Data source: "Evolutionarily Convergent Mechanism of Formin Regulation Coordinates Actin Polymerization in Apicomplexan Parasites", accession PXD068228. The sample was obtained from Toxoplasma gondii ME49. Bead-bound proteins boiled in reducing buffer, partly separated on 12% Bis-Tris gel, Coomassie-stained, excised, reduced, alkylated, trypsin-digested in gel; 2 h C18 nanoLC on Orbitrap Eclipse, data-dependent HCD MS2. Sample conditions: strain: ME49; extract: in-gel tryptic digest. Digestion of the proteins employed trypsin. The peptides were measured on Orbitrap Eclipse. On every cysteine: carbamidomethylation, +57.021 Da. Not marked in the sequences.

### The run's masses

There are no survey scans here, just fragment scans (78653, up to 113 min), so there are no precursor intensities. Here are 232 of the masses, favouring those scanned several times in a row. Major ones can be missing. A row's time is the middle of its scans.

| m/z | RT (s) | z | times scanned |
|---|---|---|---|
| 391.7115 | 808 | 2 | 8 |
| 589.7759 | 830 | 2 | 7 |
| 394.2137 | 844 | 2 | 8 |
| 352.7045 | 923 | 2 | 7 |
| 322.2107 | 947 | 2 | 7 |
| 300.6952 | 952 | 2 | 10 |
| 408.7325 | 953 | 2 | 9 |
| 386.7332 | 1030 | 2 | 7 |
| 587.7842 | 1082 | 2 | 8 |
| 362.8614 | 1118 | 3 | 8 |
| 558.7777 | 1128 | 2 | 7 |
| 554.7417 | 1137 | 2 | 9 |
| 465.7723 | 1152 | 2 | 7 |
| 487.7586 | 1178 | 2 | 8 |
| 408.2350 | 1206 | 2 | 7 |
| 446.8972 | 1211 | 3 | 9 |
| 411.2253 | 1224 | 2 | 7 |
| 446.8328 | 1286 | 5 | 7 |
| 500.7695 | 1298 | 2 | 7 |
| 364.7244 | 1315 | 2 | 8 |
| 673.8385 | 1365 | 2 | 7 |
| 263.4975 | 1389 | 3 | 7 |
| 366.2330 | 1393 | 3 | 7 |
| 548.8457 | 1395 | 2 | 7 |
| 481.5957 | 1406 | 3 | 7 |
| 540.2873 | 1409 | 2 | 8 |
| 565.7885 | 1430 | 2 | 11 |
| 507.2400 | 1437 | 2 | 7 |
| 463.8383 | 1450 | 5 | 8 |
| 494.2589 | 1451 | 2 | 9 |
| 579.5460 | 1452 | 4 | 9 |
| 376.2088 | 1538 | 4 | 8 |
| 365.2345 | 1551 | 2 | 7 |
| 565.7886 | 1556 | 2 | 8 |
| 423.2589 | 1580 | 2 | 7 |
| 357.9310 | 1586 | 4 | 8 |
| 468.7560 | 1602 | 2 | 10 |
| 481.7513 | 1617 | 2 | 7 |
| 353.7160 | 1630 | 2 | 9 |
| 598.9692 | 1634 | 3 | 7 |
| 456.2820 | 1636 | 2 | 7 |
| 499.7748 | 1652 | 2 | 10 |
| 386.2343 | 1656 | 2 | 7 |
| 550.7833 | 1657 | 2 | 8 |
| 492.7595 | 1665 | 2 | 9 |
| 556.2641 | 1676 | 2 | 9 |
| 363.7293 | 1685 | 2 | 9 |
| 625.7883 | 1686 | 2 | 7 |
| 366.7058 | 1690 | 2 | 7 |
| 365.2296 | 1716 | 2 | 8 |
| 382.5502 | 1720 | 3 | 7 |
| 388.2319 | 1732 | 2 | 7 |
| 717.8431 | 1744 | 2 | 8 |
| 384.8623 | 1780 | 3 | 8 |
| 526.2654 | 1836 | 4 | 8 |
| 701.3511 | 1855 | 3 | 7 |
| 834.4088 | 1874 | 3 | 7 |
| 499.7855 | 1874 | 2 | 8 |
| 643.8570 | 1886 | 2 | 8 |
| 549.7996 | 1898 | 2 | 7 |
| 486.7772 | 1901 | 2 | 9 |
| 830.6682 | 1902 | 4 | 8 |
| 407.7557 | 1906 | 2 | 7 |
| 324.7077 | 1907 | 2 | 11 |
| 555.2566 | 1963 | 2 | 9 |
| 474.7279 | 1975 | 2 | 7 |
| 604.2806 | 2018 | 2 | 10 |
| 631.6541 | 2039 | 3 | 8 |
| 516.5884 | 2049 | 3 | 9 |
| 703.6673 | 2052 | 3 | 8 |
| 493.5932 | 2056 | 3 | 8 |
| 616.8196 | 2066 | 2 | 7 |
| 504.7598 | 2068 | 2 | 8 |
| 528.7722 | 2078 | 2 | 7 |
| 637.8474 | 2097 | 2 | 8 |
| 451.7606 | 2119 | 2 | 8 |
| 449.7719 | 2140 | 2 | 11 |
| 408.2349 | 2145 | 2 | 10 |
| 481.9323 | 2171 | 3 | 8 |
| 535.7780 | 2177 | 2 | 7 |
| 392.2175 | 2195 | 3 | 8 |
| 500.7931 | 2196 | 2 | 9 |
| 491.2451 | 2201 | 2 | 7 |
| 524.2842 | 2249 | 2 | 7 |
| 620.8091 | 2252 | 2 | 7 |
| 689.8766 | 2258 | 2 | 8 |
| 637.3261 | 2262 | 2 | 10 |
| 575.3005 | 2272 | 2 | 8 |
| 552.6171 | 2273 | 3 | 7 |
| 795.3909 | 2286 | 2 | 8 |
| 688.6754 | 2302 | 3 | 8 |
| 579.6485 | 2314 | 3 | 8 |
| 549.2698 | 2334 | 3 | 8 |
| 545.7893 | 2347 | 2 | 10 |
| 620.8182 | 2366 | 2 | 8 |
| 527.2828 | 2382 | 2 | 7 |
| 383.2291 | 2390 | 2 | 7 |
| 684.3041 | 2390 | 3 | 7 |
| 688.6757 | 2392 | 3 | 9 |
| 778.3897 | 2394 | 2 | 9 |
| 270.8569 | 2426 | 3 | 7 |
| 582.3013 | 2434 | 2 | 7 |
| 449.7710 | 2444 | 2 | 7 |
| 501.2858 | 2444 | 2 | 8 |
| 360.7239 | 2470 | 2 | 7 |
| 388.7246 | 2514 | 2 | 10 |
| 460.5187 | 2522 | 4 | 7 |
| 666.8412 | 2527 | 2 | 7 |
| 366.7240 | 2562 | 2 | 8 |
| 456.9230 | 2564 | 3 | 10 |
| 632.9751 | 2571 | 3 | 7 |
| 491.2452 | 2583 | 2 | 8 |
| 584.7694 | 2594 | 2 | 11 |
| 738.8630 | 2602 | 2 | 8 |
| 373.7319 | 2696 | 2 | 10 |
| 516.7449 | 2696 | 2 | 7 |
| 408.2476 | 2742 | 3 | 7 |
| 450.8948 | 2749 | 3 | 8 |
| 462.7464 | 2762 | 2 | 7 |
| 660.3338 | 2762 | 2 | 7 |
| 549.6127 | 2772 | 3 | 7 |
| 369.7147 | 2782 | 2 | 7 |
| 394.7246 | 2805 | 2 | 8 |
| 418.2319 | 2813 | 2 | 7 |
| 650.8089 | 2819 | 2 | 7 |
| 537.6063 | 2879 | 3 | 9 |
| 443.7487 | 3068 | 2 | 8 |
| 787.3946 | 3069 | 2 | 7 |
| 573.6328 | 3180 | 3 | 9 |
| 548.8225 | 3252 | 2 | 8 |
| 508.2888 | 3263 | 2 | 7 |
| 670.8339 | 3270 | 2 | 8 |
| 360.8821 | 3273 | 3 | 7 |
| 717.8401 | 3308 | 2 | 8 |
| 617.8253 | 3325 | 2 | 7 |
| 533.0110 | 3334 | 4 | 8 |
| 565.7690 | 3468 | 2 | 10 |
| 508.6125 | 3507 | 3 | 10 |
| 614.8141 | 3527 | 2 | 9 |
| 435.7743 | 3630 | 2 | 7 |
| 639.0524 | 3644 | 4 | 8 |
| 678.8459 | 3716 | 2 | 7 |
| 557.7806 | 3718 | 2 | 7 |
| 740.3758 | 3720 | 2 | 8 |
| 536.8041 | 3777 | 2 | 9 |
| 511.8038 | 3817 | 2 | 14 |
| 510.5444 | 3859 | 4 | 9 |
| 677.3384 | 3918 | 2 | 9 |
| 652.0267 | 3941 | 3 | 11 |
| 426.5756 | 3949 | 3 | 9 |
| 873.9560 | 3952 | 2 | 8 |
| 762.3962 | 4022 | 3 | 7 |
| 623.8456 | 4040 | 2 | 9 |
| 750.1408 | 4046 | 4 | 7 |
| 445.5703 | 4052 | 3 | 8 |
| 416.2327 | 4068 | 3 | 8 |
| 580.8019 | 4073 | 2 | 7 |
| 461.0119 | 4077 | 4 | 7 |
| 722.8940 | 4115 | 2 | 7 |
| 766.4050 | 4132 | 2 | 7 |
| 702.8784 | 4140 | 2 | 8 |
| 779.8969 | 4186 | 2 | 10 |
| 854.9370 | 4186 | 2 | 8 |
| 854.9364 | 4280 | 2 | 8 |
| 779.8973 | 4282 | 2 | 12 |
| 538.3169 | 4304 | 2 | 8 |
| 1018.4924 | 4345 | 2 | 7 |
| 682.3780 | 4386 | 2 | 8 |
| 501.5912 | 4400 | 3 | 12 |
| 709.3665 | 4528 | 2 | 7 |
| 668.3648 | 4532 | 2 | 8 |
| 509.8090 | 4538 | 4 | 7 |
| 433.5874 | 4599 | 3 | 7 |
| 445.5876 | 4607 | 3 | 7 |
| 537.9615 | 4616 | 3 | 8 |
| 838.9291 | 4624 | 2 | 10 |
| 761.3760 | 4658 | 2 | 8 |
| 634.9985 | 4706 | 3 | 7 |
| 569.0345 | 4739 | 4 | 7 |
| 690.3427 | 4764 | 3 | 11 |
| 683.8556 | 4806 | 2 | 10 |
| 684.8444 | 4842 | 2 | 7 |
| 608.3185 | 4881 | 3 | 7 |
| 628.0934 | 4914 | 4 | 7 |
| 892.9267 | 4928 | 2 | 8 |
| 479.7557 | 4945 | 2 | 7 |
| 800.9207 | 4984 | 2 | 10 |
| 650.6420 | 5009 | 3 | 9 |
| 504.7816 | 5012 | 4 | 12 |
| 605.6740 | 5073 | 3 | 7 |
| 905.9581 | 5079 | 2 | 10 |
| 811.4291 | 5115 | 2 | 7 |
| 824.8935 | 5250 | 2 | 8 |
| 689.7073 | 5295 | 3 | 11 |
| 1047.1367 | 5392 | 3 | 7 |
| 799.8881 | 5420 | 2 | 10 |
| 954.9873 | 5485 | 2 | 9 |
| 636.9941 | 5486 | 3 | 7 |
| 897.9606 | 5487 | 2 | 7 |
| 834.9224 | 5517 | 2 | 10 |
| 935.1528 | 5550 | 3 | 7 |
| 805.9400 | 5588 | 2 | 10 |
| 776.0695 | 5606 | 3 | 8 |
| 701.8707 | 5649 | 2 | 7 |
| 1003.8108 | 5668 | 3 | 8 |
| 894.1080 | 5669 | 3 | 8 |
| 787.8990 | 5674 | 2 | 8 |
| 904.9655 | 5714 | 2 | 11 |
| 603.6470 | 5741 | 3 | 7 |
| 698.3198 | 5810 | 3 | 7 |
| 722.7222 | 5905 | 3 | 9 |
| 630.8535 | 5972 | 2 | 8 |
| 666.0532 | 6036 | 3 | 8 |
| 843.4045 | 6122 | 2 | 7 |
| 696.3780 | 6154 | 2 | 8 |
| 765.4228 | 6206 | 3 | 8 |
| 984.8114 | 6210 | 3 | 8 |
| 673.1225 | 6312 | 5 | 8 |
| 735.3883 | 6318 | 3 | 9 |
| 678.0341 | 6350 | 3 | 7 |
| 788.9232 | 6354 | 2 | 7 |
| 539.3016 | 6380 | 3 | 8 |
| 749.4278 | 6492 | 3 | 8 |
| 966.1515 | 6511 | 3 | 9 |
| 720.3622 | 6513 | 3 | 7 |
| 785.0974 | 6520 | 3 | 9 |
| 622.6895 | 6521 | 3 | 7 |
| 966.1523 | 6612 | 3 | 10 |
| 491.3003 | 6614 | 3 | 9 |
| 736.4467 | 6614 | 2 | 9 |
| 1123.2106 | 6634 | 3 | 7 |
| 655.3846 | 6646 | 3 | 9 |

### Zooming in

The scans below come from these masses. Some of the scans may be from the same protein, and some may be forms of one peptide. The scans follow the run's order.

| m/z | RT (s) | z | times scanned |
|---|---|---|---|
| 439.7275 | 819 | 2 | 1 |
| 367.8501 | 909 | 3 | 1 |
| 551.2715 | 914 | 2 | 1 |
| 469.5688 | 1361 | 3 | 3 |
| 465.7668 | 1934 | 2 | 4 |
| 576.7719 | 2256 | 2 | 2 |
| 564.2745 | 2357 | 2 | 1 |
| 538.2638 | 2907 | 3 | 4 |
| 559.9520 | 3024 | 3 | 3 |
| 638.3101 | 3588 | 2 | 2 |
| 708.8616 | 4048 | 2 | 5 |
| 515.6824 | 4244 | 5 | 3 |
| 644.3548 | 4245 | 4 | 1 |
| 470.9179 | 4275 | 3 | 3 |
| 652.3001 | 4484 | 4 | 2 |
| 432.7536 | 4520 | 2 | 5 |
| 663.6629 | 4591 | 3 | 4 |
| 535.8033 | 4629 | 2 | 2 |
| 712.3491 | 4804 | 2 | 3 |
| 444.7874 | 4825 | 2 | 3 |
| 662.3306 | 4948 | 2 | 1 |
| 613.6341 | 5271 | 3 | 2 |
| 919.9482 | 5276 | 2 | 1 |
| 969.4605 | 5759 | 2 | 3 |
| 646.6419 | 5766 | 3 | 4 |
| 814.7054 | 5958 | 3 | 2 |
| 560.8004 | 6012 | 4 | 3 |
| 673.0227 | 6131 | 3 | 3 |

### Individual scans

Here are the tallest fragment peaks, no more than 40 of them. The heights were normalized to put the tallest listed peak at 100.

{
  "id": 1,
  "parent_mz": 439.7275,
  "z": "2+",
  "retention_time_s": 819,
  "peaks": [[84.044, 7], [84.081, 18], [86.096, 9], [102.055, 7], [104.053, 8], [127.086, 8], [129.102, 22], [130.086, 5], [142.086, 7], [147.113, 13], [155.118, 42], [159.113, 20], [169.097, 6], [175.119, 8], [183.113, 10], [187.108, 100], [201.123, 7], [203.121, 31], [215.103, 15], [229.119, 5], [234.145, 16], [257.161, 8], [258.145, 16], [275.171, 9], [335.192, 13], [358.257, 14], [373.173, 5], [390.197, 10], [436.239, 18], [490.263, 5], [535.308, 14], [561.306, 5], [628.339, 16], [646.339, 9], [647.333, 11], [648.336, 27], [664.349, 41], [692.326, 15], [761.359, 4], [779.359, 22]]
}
Top candidate: DVEVTTSK
Estimated probability: 0.99
Source protein: Cyclase-associated protein, putative (TGME49_310030, A0A125YN74)
Identified fragments: 84.044 is imm. E-H2O, 84.081 is imm. K-NH3, 102.055 is imm. E, 129.102 is y1-H2O, 130.086 is y1-NH3, 147.113 is y1, 183.113 is internal-VT-H2O, 187.108 is a2, 201.123 is internal-VT, 215.103 is b2, 229.119 is internal-VE, 234.145 is y2, 335.192 is y3, 436.239 is y4, 535.308 is y5, 646.339 is y6-H2O, 664.349 is y6

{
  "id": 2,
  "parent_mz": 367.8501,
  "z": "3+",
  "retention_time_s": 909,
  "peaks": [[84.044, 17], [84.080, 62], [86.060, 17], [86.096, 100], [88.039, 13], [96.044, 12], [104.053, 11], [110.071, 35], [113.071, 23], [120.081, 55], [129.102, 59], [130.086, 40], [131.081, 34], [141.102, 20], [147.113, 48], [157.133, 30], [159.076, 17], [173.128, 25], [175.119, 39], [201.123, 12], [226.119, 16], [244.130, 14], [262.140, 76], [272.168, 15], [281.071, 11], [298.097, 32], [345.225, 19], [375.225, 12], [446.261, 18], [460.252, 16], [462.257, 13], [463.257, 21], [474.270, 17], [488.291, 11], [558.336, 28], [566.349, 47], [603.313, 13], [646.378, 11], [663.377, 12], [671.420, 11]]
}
Top candidate: GTCHSIAIDK
Estimated probability: 0.99
Source protein: Cyclase-associated protein, putative (TGME49_310030, A0A125YN74)
Identified fragments: 84.080 is imm. K-NH3, 86.096 is imm. L/I, 88.039 is imm. D, 110.071 is imm. H, 129.102 is y1-H2O, 130.086 is y1-NH3, 131.081 is a2, 147.113 is y1, 159.076 is b2, 244.130 is y2-H2O, 262.140 is y2, 375.225 is y3, 446.261 is y4, 646.378 is y6

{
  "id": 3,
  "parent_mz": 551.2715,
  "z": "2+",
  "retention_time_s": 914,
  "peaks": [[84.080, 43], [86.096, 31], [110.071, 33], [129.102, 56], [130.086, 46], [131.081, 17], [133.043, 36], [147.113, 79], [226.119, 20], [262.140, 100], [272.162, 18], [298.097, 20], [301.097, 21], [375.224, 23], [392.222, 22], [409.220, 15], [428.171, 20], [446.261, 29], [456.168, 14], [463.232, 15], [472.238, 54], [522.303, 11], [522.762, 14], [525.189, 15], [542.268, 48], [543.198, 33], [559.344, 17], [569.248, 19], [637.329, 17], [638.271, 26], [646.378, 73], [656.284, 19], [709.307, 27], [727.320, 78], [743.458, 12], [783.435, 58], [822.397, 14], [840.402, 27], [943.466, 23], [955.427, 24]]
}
Same neutral mass as scan 2, at another charge and at about the same time. The peaks in common include scan 2's y1, y2, y3, y4 and y6.
Top candidate: GTCHSIAIDK
Estimated probability: 0.99
Source protein: Cyclase-associated protein, putative (TGME49_310030, A0A125YN74)
Identified fragments: 84.080 is imm. K-NH3, 86.096 is imm. L/I, 110.071 is imm. H, 129.102 is y1-H2O, 130.086 is y1-NH3, 131.081 is a2, 133.043 is imm. C(cam), 147.113 is y1, 262.140 is y2, 272.162 is internal-SIA, 298.097 is internal-CH, 301.097 is b3-H2O, 375.224 is y3, 392.222 is y7++, 409.220 is internal-HSIA, 428.171 is a4, 446.261 is y4, 456.168 is b4, 463.232 is y8-H2O++, 472.238 is y8++, 522.762 is y9++, 525.189 is b5-H2O, 542.268 is parent-H2O++, 543.198 is b5, 559.344 is y5, 638.271 is b6-H2O, 646.378 is y6, 656.284 is b6, 709.307 is b7-H2O, 727.320 is b7, 783.435 is y7, 822.397 is b8-H2O, 840.402 is b8, 943.466 is y8, 955.427 is b9

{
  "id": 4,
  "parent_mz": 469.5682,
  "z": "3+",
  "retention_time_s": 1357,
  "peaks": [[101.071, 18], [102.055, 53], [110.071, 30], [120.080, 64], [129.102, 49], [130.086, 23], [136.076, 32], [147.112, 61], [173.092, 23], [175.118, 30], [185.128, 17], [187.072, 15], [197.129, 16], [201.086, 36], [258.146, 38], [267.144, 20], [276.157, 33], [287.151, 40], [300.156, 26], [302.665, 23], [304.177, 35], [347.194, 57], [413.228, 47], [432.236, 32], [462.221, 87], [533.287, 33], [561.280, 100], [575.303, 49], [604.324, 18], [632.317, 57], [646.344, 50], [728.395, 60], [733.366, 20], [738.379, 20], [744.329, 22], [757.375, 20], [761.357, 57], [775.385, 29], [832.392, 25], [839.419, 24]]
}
Top candidate: FRQEAEALDAEK
Estimated probability: 0.99
Source protein: Kelch repeat and K+ channel tetramerisation domain containing protein (TGME49_262150, S8F4L7)
Identified fragments: 101.071 is imm. Q, 102.055 is imm. E, 120.080 is imm. F, 129.102 is y1-H2O, 130.086 is y1-NH3, 147.112 is y1, 173.092 is internal-EA-CO, 185.128 is internal-AL, 187.072 is internal-DA, 201.086 is internal-EA, 258.146 is y2-H2O, 276.157 is y2, 287.151 is b2-NH3, 300.156 is internal-ALD, 304.177 is b2, 347.194 is y3, 432.236 is b3, 462.221 is y4, 533.287 is a4, 561.280 is b4, 575.303 is y5, 604.324 is a5, 632.317 is b5, 646.344 is y6, 733.366 is a6, 744.329 is b6-NH3, 757.375 is y7-H2O, 761.357 is b6, 775.385 is y7, 832.392 is b7

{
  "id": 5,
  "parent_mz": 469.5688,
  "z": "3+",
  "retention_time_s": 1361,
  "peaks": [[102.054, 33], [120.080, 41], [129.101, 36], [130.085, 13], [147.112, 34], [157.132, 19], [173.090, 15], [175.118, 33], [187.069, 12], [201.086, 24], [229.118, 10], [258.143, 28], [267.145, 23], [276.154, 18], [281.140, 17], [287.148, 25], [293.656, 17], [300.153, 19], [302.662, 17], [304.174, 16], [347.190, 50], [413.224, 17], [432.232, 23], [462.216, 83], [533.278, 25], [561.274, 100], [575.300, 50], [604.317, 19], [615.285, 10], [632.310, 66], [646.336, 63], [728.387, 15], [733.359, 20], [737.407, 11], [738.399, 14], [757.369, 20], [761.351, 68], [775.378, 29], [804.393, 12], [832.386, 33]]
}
Same precursor as scan 4 and at about the same time. Recurring here: that scan's b7, y1, y2, y3, y4, y5, y6 and y7.
Top candidate: FRQEAEALDAEK
Estimated probability: 0.99
Source protein: Kelch repeat and K+ channel tetramerisation domain containing protein (TGME49_262150, S8F4L7)
Identified fragments: 102.054 is imm. E, 120.080 is imm. F, 129.101 is y1-H2O, 130.085 is y1-NH3, 147.112 is y1, 173.090 is internal-EA-CO, 187.069 is internal-DA, 201.086 is internal-EA, 229.118 is internal-LD, 258.143 is y2-H2O, 276.154 is y2, 281.140 is b4++, 287.148 is b2-NH3, 300.153 is internal-ALD, 304.174 is b2, 347.190 is y3, 432.232 is b3, 462.216 is y4, 533.278 is a4, 561.274 is b4, 575.300 is y5, 604.317 is a5, 615.285 is b5-NH3, 632.310 is b5, 646.336 is y6, 733.359 is a6, 757.369 is y7-H2O, 761.351 is b6, 775.378 is y7, 804.393 is a7, 832.386 is b7

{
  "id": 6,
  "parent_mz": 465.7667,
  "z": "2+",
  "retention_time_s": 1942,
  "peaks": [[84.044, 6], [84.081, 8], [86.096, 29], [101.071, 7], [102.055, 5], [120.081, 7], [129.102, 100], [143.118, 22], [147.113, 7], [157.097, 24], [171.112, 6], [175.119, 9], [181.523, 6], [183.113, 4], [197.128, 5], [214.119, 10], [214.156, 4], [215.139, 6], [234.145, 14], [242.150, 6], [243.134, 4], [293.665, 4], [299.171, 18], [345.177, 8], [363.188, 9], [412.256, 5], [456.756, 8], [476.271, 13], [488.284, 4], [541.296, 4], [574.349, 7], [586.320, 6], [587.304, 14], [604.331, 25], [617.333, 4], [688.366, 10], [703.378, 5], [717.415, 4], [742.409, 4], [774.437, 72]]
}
Top candidate: GVGIQIESK
Estimated probability: 0.99
Source protein: Cyclase-associated protein, putative (TGME49_310030, A0A125YN74)
Identified fragments: 84.044 is imm. E-H2O, 84.081 is imm. K-NH3, 86.096 is imm. L/I, 101.071 is imm. Q, 102.055 is imm. E, 129.102 is a2, 143.118 is internal-GI-CO, 147.113 is y1, 157.097 is b2, 171.112 is internal-GI, 214.119 is b3, 214.156 is internal-IQ-CO, 215.139 is internal-IE-CO, 234.145 is y2, 242.150 is internal-IQ, 243.134 is internal-IE, 293.665 is y5-H2O++, 299.171 is internal-GIQ, 345.177 is y3-H2O, 363.188 is y3, 412.256 is internal-GIQI, 456.756 is parent-H2O++, 476.271 is y4, 586.320 is y5-H2O, 587.304 is y5-NH3, 604.331 is y5, 717.415 is y6, 774.437 is y7

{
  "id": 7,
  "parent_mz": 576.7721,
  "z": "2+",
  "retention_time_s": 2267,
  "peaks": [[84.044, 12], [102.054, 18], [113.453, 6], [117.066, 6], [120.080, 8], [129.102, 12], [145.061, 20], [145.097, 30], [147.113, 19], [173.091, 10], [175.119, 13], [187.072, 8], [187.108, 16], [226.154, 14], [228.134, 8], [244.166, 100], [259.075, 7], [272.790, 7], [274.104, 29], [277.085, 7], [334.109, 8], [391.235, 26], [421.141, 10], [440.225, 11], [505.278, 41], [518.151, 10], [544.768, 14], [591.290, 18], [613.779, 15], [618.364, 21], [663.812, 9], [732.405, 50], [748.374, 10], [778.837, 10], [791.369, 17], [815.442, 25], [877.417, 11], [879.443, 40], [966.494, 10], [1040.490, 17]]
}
Top candidate: SGEM[Oxidation]NLNFPK
Estimated probability: 0.99
Source protein: Cyclase-associated protein, putative (TGME49_310030, A0A125YN74)
Identified fragments: 84.044 is imm. E-H2O, 102.054 is imm. E, 117.066 is a2, 120.080 is imm. F, 129.102 is y1-H2O, 145.061 is b2, 147.113 is y1, 187.072 is internal-GE, 226.154 is y2-H2O, 228.134 is internal-NL, 244.166 is y2, 259.075 is internal-EM[Oxidation]-H2O, 274.104 is b3, 277.085 is internal-EM[Oxidation], 334.109 is internal-GEM[Oxidation], 391.235 is y3, 421.141 is b4, 440.225 is y7++, 505.278 is y4, 518.151 is b5-NH3, 618.364 is y5, 732.405 is y6, 815.442 is y7-CH4SO, 879.443 is y7

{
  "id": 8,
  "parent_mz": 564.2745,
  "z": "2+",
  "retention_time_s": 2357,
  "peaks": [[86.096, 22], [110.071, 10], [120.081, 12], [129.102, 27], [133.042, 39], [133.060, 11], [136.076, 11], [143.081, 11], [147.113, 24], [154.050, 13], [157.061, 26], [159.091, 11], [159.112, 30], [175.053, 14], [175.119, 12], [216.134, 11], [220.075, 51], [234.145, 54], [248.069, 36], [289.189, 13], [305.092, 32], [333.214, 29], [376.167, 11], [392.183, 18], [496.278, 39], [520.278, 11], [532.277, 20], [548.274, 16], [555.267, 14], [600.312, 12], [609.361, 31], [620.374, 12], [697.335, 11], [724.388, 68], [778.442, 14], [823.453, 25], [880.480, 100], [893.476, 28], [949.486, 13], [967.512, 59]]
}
Top candidate: CSGVDLYVSK
Estimated probability: 0.99
Source protein: Cyclase-associated protein, putative (TGME49_310030, A0A125YN74)
Identified fragments: 86.096 is imm. L/I, 129.102 is y1-H2O, 133.042 is a1, 136.076 is imm. Y, 147.113 is y1, 216.134 is y2-H2O, 220.075 is a2, 234.145 is y2, 248.069 is b2, 305.092 is b3, 333.214 is y3, 392.183 is internal-DLY, 496.278 is y4, 555.267 is parent-H2O++, 609.361 is y5, 724.388 is y6, 823.453 is y7, 880.480 is y8, 967.512 is y9

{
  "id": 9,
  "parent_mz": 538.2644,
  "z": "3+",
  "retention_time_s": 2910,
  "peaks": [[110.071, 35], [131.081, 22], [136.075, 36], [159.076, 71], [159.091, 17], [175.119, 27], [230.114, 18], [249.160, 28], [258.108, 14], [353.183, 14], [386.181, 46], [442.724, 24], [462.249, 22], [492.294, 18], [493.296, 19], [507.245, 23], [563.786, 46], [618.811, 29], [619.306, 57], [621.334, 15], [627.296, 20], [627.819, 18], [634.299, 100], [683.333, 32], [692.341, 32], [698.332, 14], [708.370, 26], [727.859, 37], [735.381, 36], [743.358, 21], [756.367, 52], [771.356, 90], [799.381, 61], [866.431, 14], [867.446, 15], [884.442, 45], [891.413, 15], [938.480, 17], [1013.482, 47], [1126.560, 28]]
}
Top candidate: TGAEQLELHGDTWR
Estimated probability: 0.99
Source protein: Cyclase-associated protein, putative (TGME49_310030, A0A125YN74)
Identified fragments: 110.071 is imm. H, 131.081 is a2, 159.076 is b2, 159.091 is imm. W, 175.119 is y1, 230.114 is b3, 258.108 is internal-EQ, 386.181 is y6++, 442.724 is y7++, 462.249 is y3, 507.245 is y8++, 563.786 is y9++, 618.811 is y10-H2O++, 619.306 is y10-NH3++, 627.819 is y10++, 634.299 is y5, 683.333 is y11-H2O++, 692.341 is y11++, 727.859 is y12++, 756.367 is y13++, 771.356 is y6, 866.431 is y7-H2O, 884.442 is y7, 1013.482 is y8, 1126.560 is y9

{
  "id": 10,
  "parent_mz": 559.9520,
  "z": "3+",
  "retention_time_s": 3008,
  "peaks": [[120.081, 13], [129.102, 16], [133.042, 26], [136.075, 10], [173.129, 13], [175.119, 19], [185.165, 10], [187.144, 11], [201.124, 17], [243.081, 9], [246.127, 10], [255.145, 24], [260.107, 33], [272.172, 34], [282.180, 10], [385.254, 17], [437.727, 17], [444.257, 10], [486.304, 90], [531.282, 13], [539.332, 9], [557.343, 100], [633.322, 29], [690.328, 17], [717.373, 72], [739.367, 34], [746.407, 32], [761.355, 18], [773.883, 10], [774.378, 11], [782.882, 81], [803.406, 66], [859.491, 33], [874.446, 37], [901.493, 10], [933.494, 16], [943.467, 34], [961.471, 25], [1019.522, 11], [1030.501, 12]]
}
Top candidate: LSSRPFDASCATLPR
Estimated probability: 0.99
Source protein: Kelch repeat and K+ channel tetramerisation domain containing protein (TGME49_262150, S8F4L7)
Identified fragments: 120.081 is imm. F, 133.042 is imm. C(cam), 173.129 is a2, 175.119 is y1, 201.124 is b2, 255.145 is y2-NH3, 272.172 is y2, 385.254 is y3, 437.727 is b8++, 444.257 is b4, 486.304 is y4, 539.332 is y5-H2O, 557.343 is y5, 717.373 is y6, 739.367 is y13++, 773.883 is y14-H2O++, 774.378 is y14-H2O++ iso1, 782.882 is y14++, 803.406 is b7, 874.446 is b8, 943.467 is b9-H2O, 961.471 is b9

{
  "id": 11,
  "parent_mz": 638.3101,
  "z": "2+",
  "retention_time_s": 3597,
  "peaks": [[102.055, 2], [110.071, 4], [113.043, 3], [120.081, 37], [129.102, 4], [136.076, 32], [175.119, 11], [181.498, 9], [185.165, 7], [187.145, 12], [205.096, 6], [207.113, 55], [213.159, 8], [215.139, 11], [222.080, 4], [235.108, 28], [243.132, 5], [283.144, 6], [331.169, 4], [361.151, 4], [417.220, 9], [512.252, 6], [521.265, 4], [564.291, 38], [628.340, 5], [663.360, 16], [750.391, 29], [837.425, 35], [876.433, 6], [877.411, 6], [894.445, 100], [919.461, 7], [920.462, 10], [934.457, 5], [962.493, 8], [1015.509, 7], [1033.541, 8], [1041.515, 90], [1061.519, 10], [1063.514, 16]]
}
Top candidate: AYFGSSVFQNR
Estimated probability: 0.99
Source protein: Kelch repeat and K+ channel tetramerisation domain containing protein (TGME49_262150, S8F4L7)
Identified fragments: 120.081 is imm. F, 136.076 is imm. Y, 175.119 is y1, 205.096 is internal-FG, 207.113 is a2, 235.108 is b2, 417.220 is y3, 512.252 is y9-H2O++, 521.265 is y9++, 564.291 is y4, 663.360 is y5, 750.391 is y6, 837.425 is y7, 876.433 is y8-H2O, 877.411 is y8-NH3, 894.445 is y8, 1041.515 is y9

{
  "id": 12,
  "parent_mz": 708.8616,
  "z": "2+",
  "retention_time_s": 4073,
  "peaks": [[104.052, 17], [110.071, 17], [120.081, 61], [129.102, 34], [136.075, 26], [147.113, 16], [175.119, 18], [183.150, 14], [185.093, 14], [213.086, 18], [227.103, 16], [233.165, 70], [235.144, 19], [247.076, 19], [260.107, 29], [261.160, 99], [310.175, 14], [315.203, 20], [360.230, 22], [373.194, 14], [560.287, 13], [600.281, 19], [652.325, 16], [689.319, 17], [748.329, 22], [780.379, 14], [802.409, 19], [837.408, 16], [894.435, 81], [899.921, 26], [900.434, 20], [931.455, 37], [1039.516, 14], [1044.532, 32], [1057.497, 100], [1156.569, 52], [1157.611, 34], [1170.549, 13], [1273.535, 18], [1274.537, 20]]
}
Top candidate: LFVYGGQNLDYK
Estimated probability: 0.99
Source protein: Kelch repeat and K+ channel tetramerisation domain containing protein (TGME49_262150, S8F4L7)
Identified fragments: 120.081 is imm. F, 129.102 is y1-H2O, 136.075 is imm. Y, 147.113 is y1, 233.165 is a2, 261.160 is b2, 310.175 is y2, 360.230 is b3, 652.325 is y5, 780.379 is y6, 837.408 is y7, 894.435 is y8, 1057.497 is y9, 1156.569 is y10
Likely also present: MQLLELEEQQR (2+), giving 175.119 is y1, 260.107 is b2, 689.319 is y5, 802.409 is y6, 1044.532 is y8, 1157.611 is y9

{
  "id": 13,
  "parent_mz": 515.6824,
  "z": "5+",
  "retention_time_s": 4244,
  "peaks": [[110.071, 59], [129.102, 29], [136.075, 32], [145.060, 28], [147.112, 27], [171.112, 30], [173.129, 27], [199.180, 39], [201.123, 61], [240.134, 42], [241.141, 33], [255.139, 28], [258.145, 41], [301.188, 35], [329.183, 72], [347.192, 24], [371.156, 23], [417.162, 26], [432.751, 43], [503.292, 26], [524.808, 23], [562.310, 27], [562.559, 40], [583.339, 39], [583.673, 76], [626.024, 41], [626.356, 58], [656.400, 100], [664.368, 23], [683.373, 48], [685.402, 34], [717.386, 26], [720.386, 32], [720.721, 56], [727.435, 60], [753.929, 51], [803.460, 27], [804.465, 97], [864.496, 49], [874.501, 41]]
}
Top candidate: LSGAPTGDGAGALHALHALHAPVLAEK
Estimated probability: 0.99
Source protein: Kelch repeat and K+ channel tetramerisation domain containing protein (TGME49_262150, S8F4L7)
Identified fragments: 110.071 is imm. H, 129.102 is y1-H2O, 145.060 is internal-SG, 147.112 is y1, 173.129 is a2, 201.123 is b2, 240.134 is b3-H2O, 258.145 is b3, 301.188 is a4, 329.183 is b4, 347.192 is y3, 371.156 is internal-PTGD, 432.751 is y8++, 524.808 is y10++, 583.339 is y17+++, 583.673 is y17+++ iso1, 626.024 is y19+++, 626.356 is y19+++ iso1, 656.400 is y6, 664.368 is y20+++, 683.373 is y21+++, 685.402 is y13++, 727.435 is y7, 753.929 is y14++, 864.496 is y8, 874.501 is y17++

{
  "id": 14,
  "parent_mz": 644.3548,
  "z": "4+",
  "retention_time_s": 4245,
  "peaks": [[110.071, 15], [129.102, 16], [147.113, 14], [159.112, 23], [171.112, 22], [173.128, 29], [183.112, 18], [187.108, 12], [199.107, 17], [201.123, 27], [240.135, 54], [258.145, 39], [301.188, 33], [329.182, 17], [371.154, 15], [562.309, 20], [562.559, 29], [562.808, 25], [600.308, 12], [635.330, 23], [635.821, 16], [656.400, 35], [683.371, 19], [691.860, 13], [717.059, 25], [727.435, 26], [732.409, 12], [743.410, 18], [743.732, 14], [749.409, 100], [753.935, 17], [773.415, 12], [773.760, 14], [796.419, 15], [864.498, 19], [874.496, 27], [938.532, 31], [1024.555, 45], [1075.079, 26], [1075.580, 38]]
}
The same neutral mass as scan 13, at another charge and at about the same time. Shared peaks include that scan's b4, y1, y6, y7, y8, y14++, y17++ and y21+++.
Top candidate: LSGAPTGDGAGALHALHALHAPVLAEK
Estimated probability: 0.90
Source protein: Kelch repeat and K+ channel tetramerisation domain containing protein (TGME49_262150, S8F4L7)
Identified fragments: 110.071 is imm. H, 129.102 is y1-H2O, 147.113 is y1, 171.112 is internal-PT-CO, 173.128 is a2, 183.112 is b2-H2O, 199.107 is internal-PT, 201.123 is b2, 240.135 is b3-H2O, 258.145 is b3, 301.188 is a4, 329.182 is b4, 371.154 is internal-PTGD, 656.400 is y6, 683.371 is y21+++, 717.059 is y22+++, 727.435 is y7, 743.410 is b24+++, 749.409 is y23+++, 753.935 is y14++, 864.498 is y8, 874.496 is y17++, 938.532 is y19++, 1024.555 is y21++, 1075.079 is y22++, 1075.580 is y22++ iso1

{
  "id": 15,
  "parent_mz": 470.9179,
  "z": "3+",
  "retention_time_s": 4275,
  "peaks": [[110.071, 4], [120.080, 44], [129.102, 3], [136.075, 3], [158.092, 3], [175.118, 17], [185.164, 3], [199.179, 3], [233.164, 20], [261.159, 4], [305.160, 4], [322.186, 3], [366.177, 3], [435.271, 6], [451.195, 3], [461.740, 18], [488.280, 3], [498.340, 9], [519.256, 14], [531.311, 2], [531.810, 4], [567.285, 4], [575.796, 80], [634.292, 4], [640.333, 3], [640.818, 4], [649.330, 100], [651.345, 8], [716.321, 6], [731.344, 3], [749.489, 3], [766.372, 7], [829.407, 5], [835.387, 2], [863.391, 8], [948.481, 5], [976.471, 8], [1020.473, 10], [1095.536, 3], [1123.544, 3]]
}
Top candidate: IFLDRDSELFR
Estimated probability: 0.99
Source protein: Kelch repeat and K+ channel tetramerisation domain containing protein (TGME49_262150, S8F4L7)
Identified fragments: 120.080 is imm. F, 158.092 is y1-NH3, 175.118 is y1, 233.164 is a2, 261.159 is b2, 305.160 is y2-NH3, 322.186 is y2, 435.271 is y3, 461.740 is y7++, 519.256 is y8++, 567.285 is y9-NH3++, 575.796 is y9++, 640.818 is y10-NH3++, 649.330 is y10++, 651.345 is y5, 766.372 is y6, 948.481 is a8, 976.471 is b8, 1020.473 is y8-NH3

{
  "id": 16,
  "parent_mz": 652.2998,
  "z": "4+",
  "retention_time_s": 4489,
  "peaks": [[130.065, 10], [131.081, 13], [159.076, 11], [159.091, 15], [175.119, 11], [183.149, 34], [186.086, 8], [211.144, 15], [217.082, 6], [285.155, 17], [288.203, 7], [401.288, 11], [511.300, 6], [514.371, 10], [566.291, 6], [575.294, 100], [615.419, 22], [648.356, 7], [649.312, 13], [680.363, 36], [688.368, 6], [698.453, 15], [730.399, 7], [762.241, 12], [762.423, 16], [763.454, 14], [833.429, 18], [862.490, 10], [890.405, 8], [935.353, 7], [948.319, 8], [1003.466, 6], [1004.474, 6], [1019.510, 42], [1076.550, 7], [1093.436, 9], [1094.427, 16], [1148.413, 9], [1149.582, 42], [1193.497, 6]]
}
Top candidate: TDEEDGDWAEVPIPEQFHHNIK
Estimated probability: 0.90
Source protein: Cyclase-associated protein, putative (TGME49_310030, A0A125YN74)
Identified fragments: 159.091 is imm. W, 217.082 is b2, 511.300 is y4, 566.291 is y9-H2O++, 575.294 is y9++, 648.356 is y5, 680.363 is y11++, 762.241 is b7, 948.319 is b8, 1148.413 is b10, 1149.582 is y9

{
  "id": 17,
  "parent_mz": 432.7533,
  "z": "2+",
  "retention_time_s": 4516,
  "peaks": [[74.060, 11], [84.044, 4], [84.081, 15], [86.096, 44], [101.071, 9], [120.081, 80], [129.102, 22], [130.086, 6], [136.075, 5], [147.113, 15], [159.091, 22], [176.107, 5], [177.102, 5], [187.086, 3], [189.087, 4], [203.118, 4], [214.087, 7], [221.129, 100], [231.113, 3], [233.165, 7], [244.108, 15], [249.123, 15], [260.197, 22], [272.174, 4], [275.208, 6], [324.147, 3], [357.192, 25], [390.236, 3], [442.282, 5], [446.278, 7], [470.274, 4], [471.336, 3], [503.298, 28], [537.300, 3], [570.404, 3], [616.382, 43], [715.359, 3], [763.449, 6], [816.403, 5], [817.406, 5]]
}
Top candidate: TFIGWLK
Estimated probability: 0.99
Source protein: Kelch repeat and K+ channel tetramerisation domain containing protein (TGME49_262150, S8F4L7)
Identified fragments: 74.060 is a1, 84.081 is imm. K-NH3, 86.096 is imm. L/I, 120.081 is imm. F, 129.102 is y1-H2O, 130.086 is y1-NH3, 147.113 is y1, 159.091 is imm. W, 221.129 is a2, 231.113 is b2-H2O, 244.108 is internal-GW, 249.123 is b2, 260.197 is y2, 357.192 is internal-IGW, 446.278 is y3, 470.274 is internal-IGWL, 503.298 is y4, 616.382 is y5, 763.449 is y6

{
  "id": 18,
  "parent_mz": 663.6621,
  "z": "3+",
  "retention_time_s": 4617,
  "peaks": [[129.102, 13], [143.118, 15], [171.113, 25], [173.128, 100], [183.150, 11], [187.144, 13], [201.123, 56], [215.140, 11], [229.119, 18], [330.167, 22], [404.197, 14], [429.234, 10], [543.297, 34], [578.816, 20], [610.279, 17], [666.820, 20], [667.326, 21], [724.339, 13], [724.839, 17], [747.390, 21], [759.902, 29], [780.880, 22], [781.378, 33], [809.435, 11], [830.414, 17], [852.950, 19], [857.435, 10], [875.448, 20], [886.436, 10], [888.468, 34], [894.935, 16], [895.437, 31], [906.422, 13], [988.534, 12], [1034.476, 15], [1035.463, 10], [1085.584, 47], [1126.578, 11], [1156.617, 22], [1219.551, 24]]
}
Top candidate: SLEVLDIGQQCWRPCK
Estimated probability: 0.99
Source protein: Kelch repeat and K+ channel tetramerisation domain containing protein (TGME49_262150, S8F4L7)
Identified fragments: 129.102 is y1-H2O, 173.128 is a2, 201.123 is b2, 229.119 is internal-EV, 330.167 is b3, 404.197 is y3, 429.234 is b4, 610.279 is y9++, 666.820 is y10++, 667.326 is y10++ iso1, 724.339 is y11++, 724.839 is y11++ iso1, 780.880 is y12++, 781.378 is y12++ iso1, 809.435 is b8-H2O, 830.414 is y13++, 894.935 is y14++, 895.437 is y14++ iso1, 906.422 is y6, 1034.476 is y7, 1219.551 is y9
Likely also present: AVAPIQSLLGDDK (2+), giving 171.113 is b2, 747.390 is y7, 875.448 is y8, 988.534 is y9, 1085.584 is y10

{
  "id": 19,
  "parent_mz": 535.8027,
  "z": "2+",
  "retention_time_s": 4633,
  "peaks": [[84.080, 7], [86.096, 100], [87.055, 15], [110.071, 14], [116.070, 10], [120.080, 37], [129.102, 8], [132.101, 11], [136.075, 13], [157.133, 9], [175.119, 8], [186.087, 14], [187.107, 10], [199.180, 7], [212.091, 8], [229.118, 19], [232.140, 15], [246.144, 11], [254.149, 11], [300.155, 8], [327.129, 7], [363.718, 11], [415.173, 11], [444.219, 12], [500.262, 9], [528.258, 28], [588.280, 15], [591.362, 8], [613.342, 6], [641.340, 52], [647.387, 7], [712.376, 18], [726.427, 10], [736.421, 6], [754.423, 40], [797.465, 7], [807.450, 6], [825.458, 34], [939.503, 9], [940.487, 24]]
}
Top candidate: YGHGILLANL
Estimated probability: 0.99
Source protein: Kelch repeat and K+ channel tetramerisation domain containing protein (TGME49_262150, S8F4L7)
Identified fragments: 86.096 is imm. L/I, 87.055 is imm. N, 110.071 is imm. H, 132.101 is y1, 136.075 is imm. Y, 186.087 is internal-AN, 229.118 is y2-NH3, 246.144 is y2, 300.155 is y3-NH3, 415.173 is b4, 500.262 is a5, 528.258 is b5, 613.342 is a6, 641.340 is b6, 726.427 is a7, 736.421 is b7-H2O, 754.423 is b7, 797.465 is a8, 807.450 is b8-H2O, 825.458 is b8, 939.503 is b9

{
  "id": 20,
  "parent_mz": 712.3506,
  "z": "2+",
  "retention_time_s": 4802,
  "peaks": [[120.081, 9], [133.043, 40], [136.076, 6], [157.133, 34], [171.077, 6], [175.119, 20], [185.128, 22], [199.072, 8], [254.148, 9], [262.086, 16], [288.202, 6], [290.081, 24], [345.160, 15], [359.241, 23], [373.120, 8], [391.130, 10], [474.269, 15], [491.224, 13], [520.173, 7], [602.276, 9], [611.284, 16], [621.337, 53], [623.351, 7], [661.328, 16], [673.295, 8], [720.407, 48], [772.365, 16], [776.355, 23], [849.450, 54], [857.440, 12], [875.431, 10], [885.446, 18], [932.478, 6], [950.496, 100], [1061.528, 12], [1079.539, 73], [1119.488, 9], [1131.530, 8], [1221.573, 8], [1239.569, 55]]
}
Top candidate: ALCETEVFDALR
Estimated probability: 0.99
Source protein: Kelch repeat and K+ channel tetramerisation domain containing protein (TGME49_262150, S8F4L7)
Identified fragments: 120.081 is imm. F, 133.043 is imm. C(cam), 157.133 is a2, 175.119 is y1, 185.128 is b2, 262.086 is internal-CE-CO, 288.202 is y2, 290.081 is internal-CE, 345.160 is b3, 359.241 is y3, 373.120 is internal-CET-H2O, 391.130 is internal-CET, 474.269 is y4, 520.173 is internal-CETE, 611.284 is y10-H2O++, 621.337 is y5, 720.407 is y6, 849.450 is y7, 932.478 is y8-H2O, 950.496 is y8, 1061.528 is y9-H2O, 1079.539 is y9, 1239.569 is y10

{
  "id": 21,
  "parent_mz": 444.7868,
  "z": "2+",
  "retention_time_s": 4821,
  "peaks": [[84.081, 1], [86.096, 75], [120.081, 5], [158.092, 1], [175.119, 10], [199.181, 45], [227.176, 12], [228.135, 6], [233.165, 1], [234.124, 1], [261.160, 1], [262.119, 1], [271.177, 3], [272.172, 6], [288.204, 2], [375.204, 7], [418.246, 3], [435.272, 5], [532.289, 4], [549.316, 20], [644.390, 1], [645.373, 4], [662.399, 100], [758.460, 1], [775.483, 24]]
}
Top candidate: IILNFLR
Estimated probability: 0.99
Source protein: Kelch repeat and K+ channel tetramerisation domain containing protein (TGME49_262150, S8F4L7)
Identified fragments: 86.096 is imm. L/I, 120.081 is imm. F, 158.092 is y1-NH3, 175.119 is y1, 199.181 is a2, 227.176 is b2, 228.135 is internal-LN, 233.165 is internal-FL-CO, 234.124 is internal-NF-CO, 261.160 is internal-FL, 262.119 is internal-NF, 271.177 is y2-NH3, 288.204 is y2, 375.204 is internal-LNF, 418.246 is y3-NH3, 435.272 is y3, 532.289 is y4-NH3, 549.316 is y4, 645.373 is y5-NH3, 662.399 is y5, 758.460 is y6-NH3, 775.483 is y6

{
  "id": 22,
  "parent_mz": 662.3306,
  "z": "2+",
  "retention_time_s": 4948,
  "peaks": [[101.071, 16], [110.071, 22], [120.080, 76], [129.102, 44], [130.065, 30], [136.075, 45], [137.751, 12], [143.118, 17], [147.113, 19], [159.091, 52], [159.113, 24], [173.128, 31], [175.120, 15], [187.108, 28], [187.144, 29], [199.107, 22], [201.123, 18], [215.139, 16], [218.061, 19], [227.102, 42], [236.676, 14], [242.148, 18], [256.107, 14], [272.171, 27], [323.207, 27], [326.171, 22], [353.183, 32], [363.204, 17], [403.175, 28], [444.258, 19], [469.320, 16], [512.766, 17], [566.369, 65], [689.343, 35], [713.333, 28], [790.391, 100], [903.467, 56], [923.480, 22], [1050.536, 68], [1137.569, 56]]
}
Top candidate: WSFLTNMATPR
Estimated probability: 0.99
Source protein: Kelch repeat and K+ channel tetramerisation domain containing protein (TGME49_262150, S8F4L7)
Identified fragments: 120.080 is imm. F, 159.091 is imm. W, 175.120 is y1, 187.144 is internal-LT-CO, 199.107 is internal-TP, 215.139 is internal-LT, 256.107 is b2-H2O, 272.171 is y2, 403.175 is b3-H2O, 444.258 is y4, 689.343 is y6, 790.391 is y7, 903.467 is y8, 1050.536 is y9, 1137.569 is y10

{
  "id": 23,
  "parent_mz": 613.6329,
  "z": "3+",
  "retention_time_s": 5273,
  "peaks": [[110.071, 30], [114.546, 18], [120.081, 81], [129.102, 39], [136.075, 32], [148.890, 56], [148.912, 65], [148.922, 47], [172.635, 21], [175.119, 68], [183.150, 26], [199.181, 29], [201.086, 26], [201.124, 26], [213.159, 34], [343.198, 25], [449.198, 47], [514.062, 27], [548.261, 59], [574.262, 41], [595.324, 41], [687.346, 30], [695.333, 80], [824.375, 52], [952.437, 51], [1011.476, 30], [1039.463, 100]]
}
Top candidate: LCVNSLISGAEFVNCR
Estimated probability: 0.98
Source protein: Cyclase-associated protein, putative (TGME49_310030, A0A125YN74)
Identified fragments: 120.081 is imm. F, 175.119 is y1, 201.086 is internal-AE, 201.124 is internal-SL, 449.198 is y3, 548.261 is y4, 574.262 is b5, 687.346 is b6, 695.333 is y5, 824.375 is y6, 952.437 is y8, 1039.463 is y9

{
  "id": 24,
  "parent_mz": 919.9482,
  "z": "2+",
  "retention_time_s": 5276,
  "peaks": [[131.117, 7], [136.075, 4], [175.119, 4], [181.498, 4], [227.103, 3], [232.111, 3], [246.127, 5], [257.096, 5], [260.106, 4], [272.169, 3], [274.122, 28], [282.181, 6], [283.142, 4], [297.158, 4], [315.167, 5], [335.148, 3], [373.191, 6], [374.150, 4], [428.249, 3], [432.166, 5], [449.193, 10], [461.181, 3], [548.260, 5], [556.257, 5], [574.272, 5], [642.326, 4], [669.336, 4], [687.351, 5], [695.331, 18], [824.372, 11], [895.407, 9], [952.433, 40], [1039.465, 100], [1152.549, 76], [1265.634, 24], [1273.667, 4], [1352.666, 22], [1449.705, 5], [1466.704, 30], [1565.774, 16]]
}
The same neutral mass as scan 23, in a different charge state and at about the same time. Recurring here: scan 23's b6, y1, y3, y4, y5, y6, y8 and y9.
Top candidate: LCVNSLISGAEFVNCR
Estimated probability: 0.99
Source protein: Cyclase-associated protein, putative (TGME49_310030, A0A125YN74)
Identified fragments: 175.119 is y1, 232.111 is internal-CV-CO, 246.127 is a2, 260.106 is internal-CV, 274.122 is b2, 297.158 is internal-NSL-H2O, 315.167 is internal-NSL, 335.148 is y2, 373.191 is b3, 374.150 is internal-CVN, 428.249 is internal-NSLI, 432.166 is y3-NH3, 449.193 is y3, 461.181 is internal-CVNS, 548.260 is y4, 556.257 is b5-H2O, 574.272 is b5, 669.336 is b6-H2O, 687.351 is b6, 695.331 is y5, 824.372 is y6, 895.407 is y7, 952.433 is y8, 1039.465 is y9, 1152.549 is y10, 1265.634 is y11, 1352.666 is y12, 1466.704 is y13, 1565.774 is y14

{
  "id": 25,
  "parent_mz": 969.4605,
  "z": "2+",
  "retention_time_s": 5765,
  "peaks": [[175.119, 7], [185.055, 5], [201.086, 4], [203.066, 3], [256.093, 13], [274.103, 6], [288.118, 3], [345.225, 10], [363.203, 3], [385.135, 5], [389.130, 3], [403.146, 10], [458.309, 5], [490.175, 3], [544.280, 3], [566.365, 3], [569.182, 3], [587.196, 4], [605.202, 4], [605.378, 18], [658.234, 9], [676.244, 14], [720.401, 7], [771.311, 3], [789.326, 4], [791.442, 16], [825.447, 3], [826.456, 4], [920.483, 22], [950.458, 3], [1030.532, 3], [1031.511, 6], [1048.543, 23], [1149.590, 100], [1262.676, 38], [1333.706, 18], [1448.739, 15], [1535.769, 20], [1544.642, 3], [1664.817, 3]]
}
Top candidate: DSAESDAITQEADFLGIR
Estimated probability: 0.99
Source protein: Kelch repeat and K+ channel tetramerisation domain containing protein (TGME49_262150, S8F4L7)
Identified fragments: 175.119 is y1, 185.055 is b2-H2O, 201.086 is internal-AE, 203.066 is b2, 256.093 is b3-H2O, 274.103 is b3, 288.118 is internal-SAE, 345.225 is y3, 385.135 is b4-H2O, 403.146 is b4, 458.309 is y4, 490.175 is b5, 587.196 is b6-H2O, 605.202 is b6, 605.378 is y5, 658.234 is b7-H2O, 676.244 is b7, 720.401 is y6, 771.311 is b8-H2O, 789.326 is b8, 791.442 is y7, 920.483 is y8, 1030.532 is y9-H2O, 1031.511 is y9-NH3, 1048.543 is y9, 1149.590 is y10, 1262.676 is y11, 1333.706 is y12, 1448.739 is y13, 1535.769 is y14, 1664.817 is y15

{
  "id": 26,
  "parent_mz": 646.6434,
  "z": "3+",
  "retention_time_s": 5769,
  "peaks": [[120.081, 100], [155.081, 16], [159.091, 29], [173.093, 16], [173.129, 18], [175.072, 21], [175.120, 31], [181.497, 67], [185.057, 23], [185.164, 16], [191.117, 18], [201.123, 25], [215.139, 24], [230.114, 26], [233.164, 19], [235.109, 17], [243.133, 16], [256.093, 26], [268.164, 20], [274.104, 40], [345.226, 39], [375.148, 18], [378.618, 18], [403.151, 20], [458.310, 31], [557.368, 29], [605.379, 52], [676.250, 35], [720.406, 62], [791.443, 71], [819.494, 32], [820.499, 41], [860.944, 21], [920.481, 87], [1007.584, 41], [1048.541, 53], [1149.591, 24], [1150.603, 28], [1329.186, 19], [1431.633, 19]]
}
Same neutral mass as scan 25, at another charge and at about the same time. Shared peaks include scan 25's y3, y4, y5, y6, y7, y8, y9 and y10.
Top candidate: DSAESDAITQEADFLGIR
Estimated probability: 0.99
Source protein: Kelch repeat and K+ channel tetramerisation domain containing protein (TGME49_262150, S8F4L7)
Identified fragments: 120.081 is imm. F, 175.072 is a2, 175.120 is y1, 185.057 is b2-H2O, 215.139 is internal-IT, 230.114 is internal-TQ, 256.093 is b3-H2O, 274.104 is b3, 345.226 is y3, 403.151 is b4, 458.310 is y4, 605.379 is y5, 676.250 is b7, 720.406 is y6, 791.443 is y7, 920.481 is y8, 1048.541 is y9, 1149.591 is y10, 1150.603 is y10 iso1

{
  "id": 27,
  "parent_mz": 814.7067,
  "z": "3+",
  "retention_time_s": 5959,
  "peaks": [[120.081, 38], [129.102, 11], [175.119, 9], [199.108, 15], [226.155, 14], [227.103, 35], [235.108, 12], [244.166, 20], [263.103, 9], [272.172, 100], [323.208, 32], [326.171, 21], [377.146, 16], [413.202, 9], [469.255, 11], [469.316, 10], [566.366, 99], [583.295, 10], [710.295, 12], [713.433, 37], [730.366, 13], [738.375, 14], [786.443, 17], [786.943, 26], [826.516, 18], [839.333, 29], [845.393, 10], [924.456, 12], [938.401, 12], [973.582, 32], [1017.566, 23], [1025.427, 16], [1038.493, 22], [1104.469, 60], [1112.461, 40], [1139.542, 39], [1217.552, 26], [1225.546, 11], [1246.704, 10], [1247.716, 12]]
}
Top candidate: HFAIGGFDGSDILSSVECYDPR
Estimated probability: 0.99
Source protein: Kelch repeat and K+ channel tetramerisation domain containing protein (TGME49_262150, S8F4L7)
Identified fragments: 120.081 is imm. F, 175.119 is y1, 235.108 is internal-FD-CO, 263.103 is internal-FD, 272.172 is y2, 377.146 is internal-GGFD, 469.255 is b4, 583.295 is b6, 710.295 is y5, 730.366 is b7, 839.333 is y6, 845.393 is b8, 938.401 is y7, 1025.427 is y8, 1104.469 is b11, 1112.461 is y9, 1217.552 is b12, 1225.546 is y10

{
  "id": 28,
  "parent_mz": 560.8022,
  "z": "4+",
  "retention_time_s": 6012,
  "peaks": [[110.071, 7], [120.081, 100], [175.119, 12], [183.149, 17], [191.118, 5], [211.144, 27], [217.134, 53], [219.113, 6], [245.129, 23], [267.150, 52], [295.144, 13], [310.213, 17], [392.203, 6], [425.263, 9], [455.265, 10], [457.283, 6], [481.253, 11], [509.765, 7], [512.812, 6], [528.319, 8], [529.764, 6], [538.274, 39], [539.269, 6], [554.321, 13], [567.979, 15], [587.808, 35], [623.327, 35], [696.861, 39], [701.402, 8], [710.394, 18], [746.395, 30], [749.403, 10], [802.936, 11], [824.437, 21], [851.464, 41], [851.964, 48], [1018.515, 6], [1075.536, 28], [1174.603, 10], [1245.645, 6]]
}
Top candidate: FFPFPLVFAVGGHNGVEHLR
Estimated probability: 0.99
Source protein: Kelch repeat and K+ channel tetramerisation domain containing protein (TGME49_262150, S8F4L7)
Identified fragments: 110.071 is imm. H, 120.081 is imm. F, 175.119 is y1, 183.149 is internal-PL-CO, 191.118 is internal-FA-CO, 211.144 is internal-PL, 217.134 is internal-FP-CO, 219.113 is internal-FA, 245.129 is internal-FP, 267.150 is a2, 295.144 is b2, 310.213 is internal-PLV, 425.263 is y3, 455.265 is internal-PFPL, 457.283 is internal-FPLV, 481.253 is y8++, 509.765 is y9++, 528.319 is internal-PLVFA, 529.764 is y10-NH3++, 538.274 is y10++, 539.269 is b4, 567.979 is y16+++, 587.808 is y11++, 623.327 is y12++, 696.861 is y13++, 701.402 is internal-PFPLVF, 710.394 is y6, 746.395 is y14++, 749.403 is b6, 802.936 is y15++, 824.437 is y7, 851.464 is y16++, 851.964 is y16++ iso1, 1018.515 is y9, 1075.536 is y10, 1174.603 is y11, 1245.645 is y12

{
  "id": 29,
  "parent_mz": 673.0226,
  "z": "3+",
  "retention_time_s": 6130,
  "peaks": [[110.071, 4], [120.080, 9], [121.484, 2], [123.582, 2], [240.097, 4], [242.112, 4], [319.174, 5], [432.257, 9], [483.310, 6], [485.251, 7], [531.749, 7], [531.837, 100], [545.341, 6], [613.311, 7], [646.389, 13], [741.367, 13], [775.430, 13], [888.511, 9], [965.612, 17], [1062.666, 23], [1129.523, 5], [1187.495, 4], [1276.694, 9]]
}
Top candidate: HTFVQQPGSFLETLLSGR
Estimated probability: 0.99
Source protein: Kelch repeat and K+ channel tetramerisation domain containing protein (TGME49_262150, S8F4L7)
Identified fragments: 110.071 is imm. H, 120.080 is imm. F, 242.112 is internal-PGS, 319.174 is y3, 432.257 is y4, 485.251 is b4, 545.341 is y5, 613.311 is b5, 646.389 is y6, 741.367 is b6, 775.430 is y7, 888.511 is y8, 1276.694 is y12

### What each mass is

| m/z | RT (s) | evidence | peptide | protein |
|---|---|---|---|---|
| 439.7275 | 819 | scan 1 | DVEVTTSK | Cyclase-associated protein, putative (A0A125YN74) |
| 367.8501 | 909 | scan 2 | GTCHSIAIDK | Cyclase-associated protein, putative (A0A125YN74) |
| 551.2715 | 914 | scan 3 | GTCHSIAIDK | Cyclase-associated protein, putative (A0A125YN74) |
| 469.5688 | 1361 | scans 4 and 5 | FRQEAEALDAEK | Kelch repeat and K+ channel tetramerisation domain containing protein (S8F4L7) |
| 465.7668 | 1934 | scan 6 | GVGIQIESK | Cyclase-associated protein, putative (A0A125YN74) |
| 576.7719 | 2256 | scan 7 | SGEM[Oxidation]NLNFPK | Cyclase-associated protein, putative (A0A125YN74) |
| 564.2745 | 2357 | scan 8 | CSGVDLYVSK | Cyclase-associated protein, putative (A0A125YN74) |
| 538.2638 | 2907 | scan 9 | TGAEQLELHGDTWR | Cyclase-associated protein, putative (A0A125YN74) |
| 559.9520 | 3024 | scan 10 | LSSRPFDASCATLPR | Kelch repeat and K+ channel tetramerisation domain containing protein (S8F4L7) |
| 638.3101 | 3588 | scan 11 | AYFGSSVFQNR | Kelch repeat and K+ channel tetramerisation domain containing protein (S8F4L7) |
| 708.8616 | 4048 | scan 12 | LFVYGGQNLDYK | Kelch repeat and K+ channel tetramerisation domain containing protein (S8F4L7) |
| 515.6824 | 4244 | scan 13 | LSGAPTGDGAGALHALHALHAPVLAEK | Kelch repeat and K+ channel tetramerisation domain containing protein (S8F4L7) |
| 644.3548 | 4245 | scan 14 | LSGAPTGDGAGALHALHALHAPVLAEK | Kelch repeat and K+ channel tetramerisation domain containing protein (S8F4L7) |
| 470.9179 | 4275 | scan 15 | IFLDRDSELFR | Kelch repeat and K+ channel tetramerisation domain containing protein (S8F4L7) |
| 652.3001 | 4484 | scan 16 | TDEEDGDWAEVPIPEQFHHNIK | Cyclase-associated protein, putative (A0A125YN74) |
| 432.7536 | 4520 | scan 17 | TFIGWLK | Kelch repeat and K+ channel tetramerisation domain containing protein (S8F4L7) |
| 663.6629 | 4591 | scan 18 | SLEVLDIGQQCWRPCK | Kelch repeat and K+ channel tetramerisation domain containing protein (S8F4L7) |
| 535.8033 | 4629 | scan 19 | YGHGILLANL | Kelch repeat and K+ channel tetramerisation domain containing protein (S8F4L7) |
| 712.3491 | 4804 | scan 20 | ALCETEVFDALR | Kelch repeat and K+ channel tetramerisation domain containing protein (S8F4L7) |
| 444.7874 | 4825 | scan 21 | IILNFLR | Kelch repeat and K+ channel tetramerisation domain containing protein (S8F4L7) |
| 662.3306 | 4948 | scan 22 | WSFLTNMATPR | Kelch repeat and K+ channel tetramerisation domain containing protein (S8F4L7) |
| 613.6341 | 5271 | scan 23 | LCVNSLISGAEFVNCR | Cyclase-associated protein, putative (A0A125YN74) |
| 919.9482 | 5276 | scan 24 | LCVNSLISGAEFVNCR | Cyclase-associated protein, putative (A0A125YN74) |
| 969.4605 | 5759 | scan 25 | DSAESDAITQEADFLGIR | Kelch repeat and K+ channel tetramerisation domain containing protein (S8F4L7) |
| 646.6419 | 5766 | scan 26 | DSAESDAITQEADFLGIR | Kelch repeat and K+ channel tetramerisation domain containing protein (S8F4L7) |
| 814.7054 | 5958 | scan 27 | HFAIGGFDGSDILSSVECYDPR | Kelch repeat and K+ channel tetramerisation domain containing protein (S8F4L7) |
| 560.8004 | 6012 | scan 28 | FFPFPLVFAVGGHNGVEHLR | Kelch repeat and K+ channel tetramerisation domain containing protein (S8F4L7) |
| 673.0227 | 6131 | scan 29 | HTFVQQPGSFLETLLSGR | Kelch repeat and K+ channel tetramerisation domain containing protein (S8F4L7) |

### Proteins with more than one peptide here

- Scans 1, 2, 3, 6, 7, 8, 9, 16, 23 and 24: 8 peptides of Cyclase-associated protein, putative (TGME49_310030, A0A125YN74). These scans cover residues 40-53, 82-90, 104-119, 127-146 and 150-189 of its 203 residues.
- Scans 4, 5, 10, 11, 12, 13, 14, 15, 17, 18, 19, 20, 21, 22, 25, 26, 27, 28 and 29: 16 peptides of Kelch repeat and K+ channel tetramerisation domain containing protein (TGME49_262150, S8F4L7). These scans cover residues 224-265, 317-323, 419-430, 458-475, 486-503, 513-566, 573-607, 632-653, 752-762 and 809-818 of its 818 residues.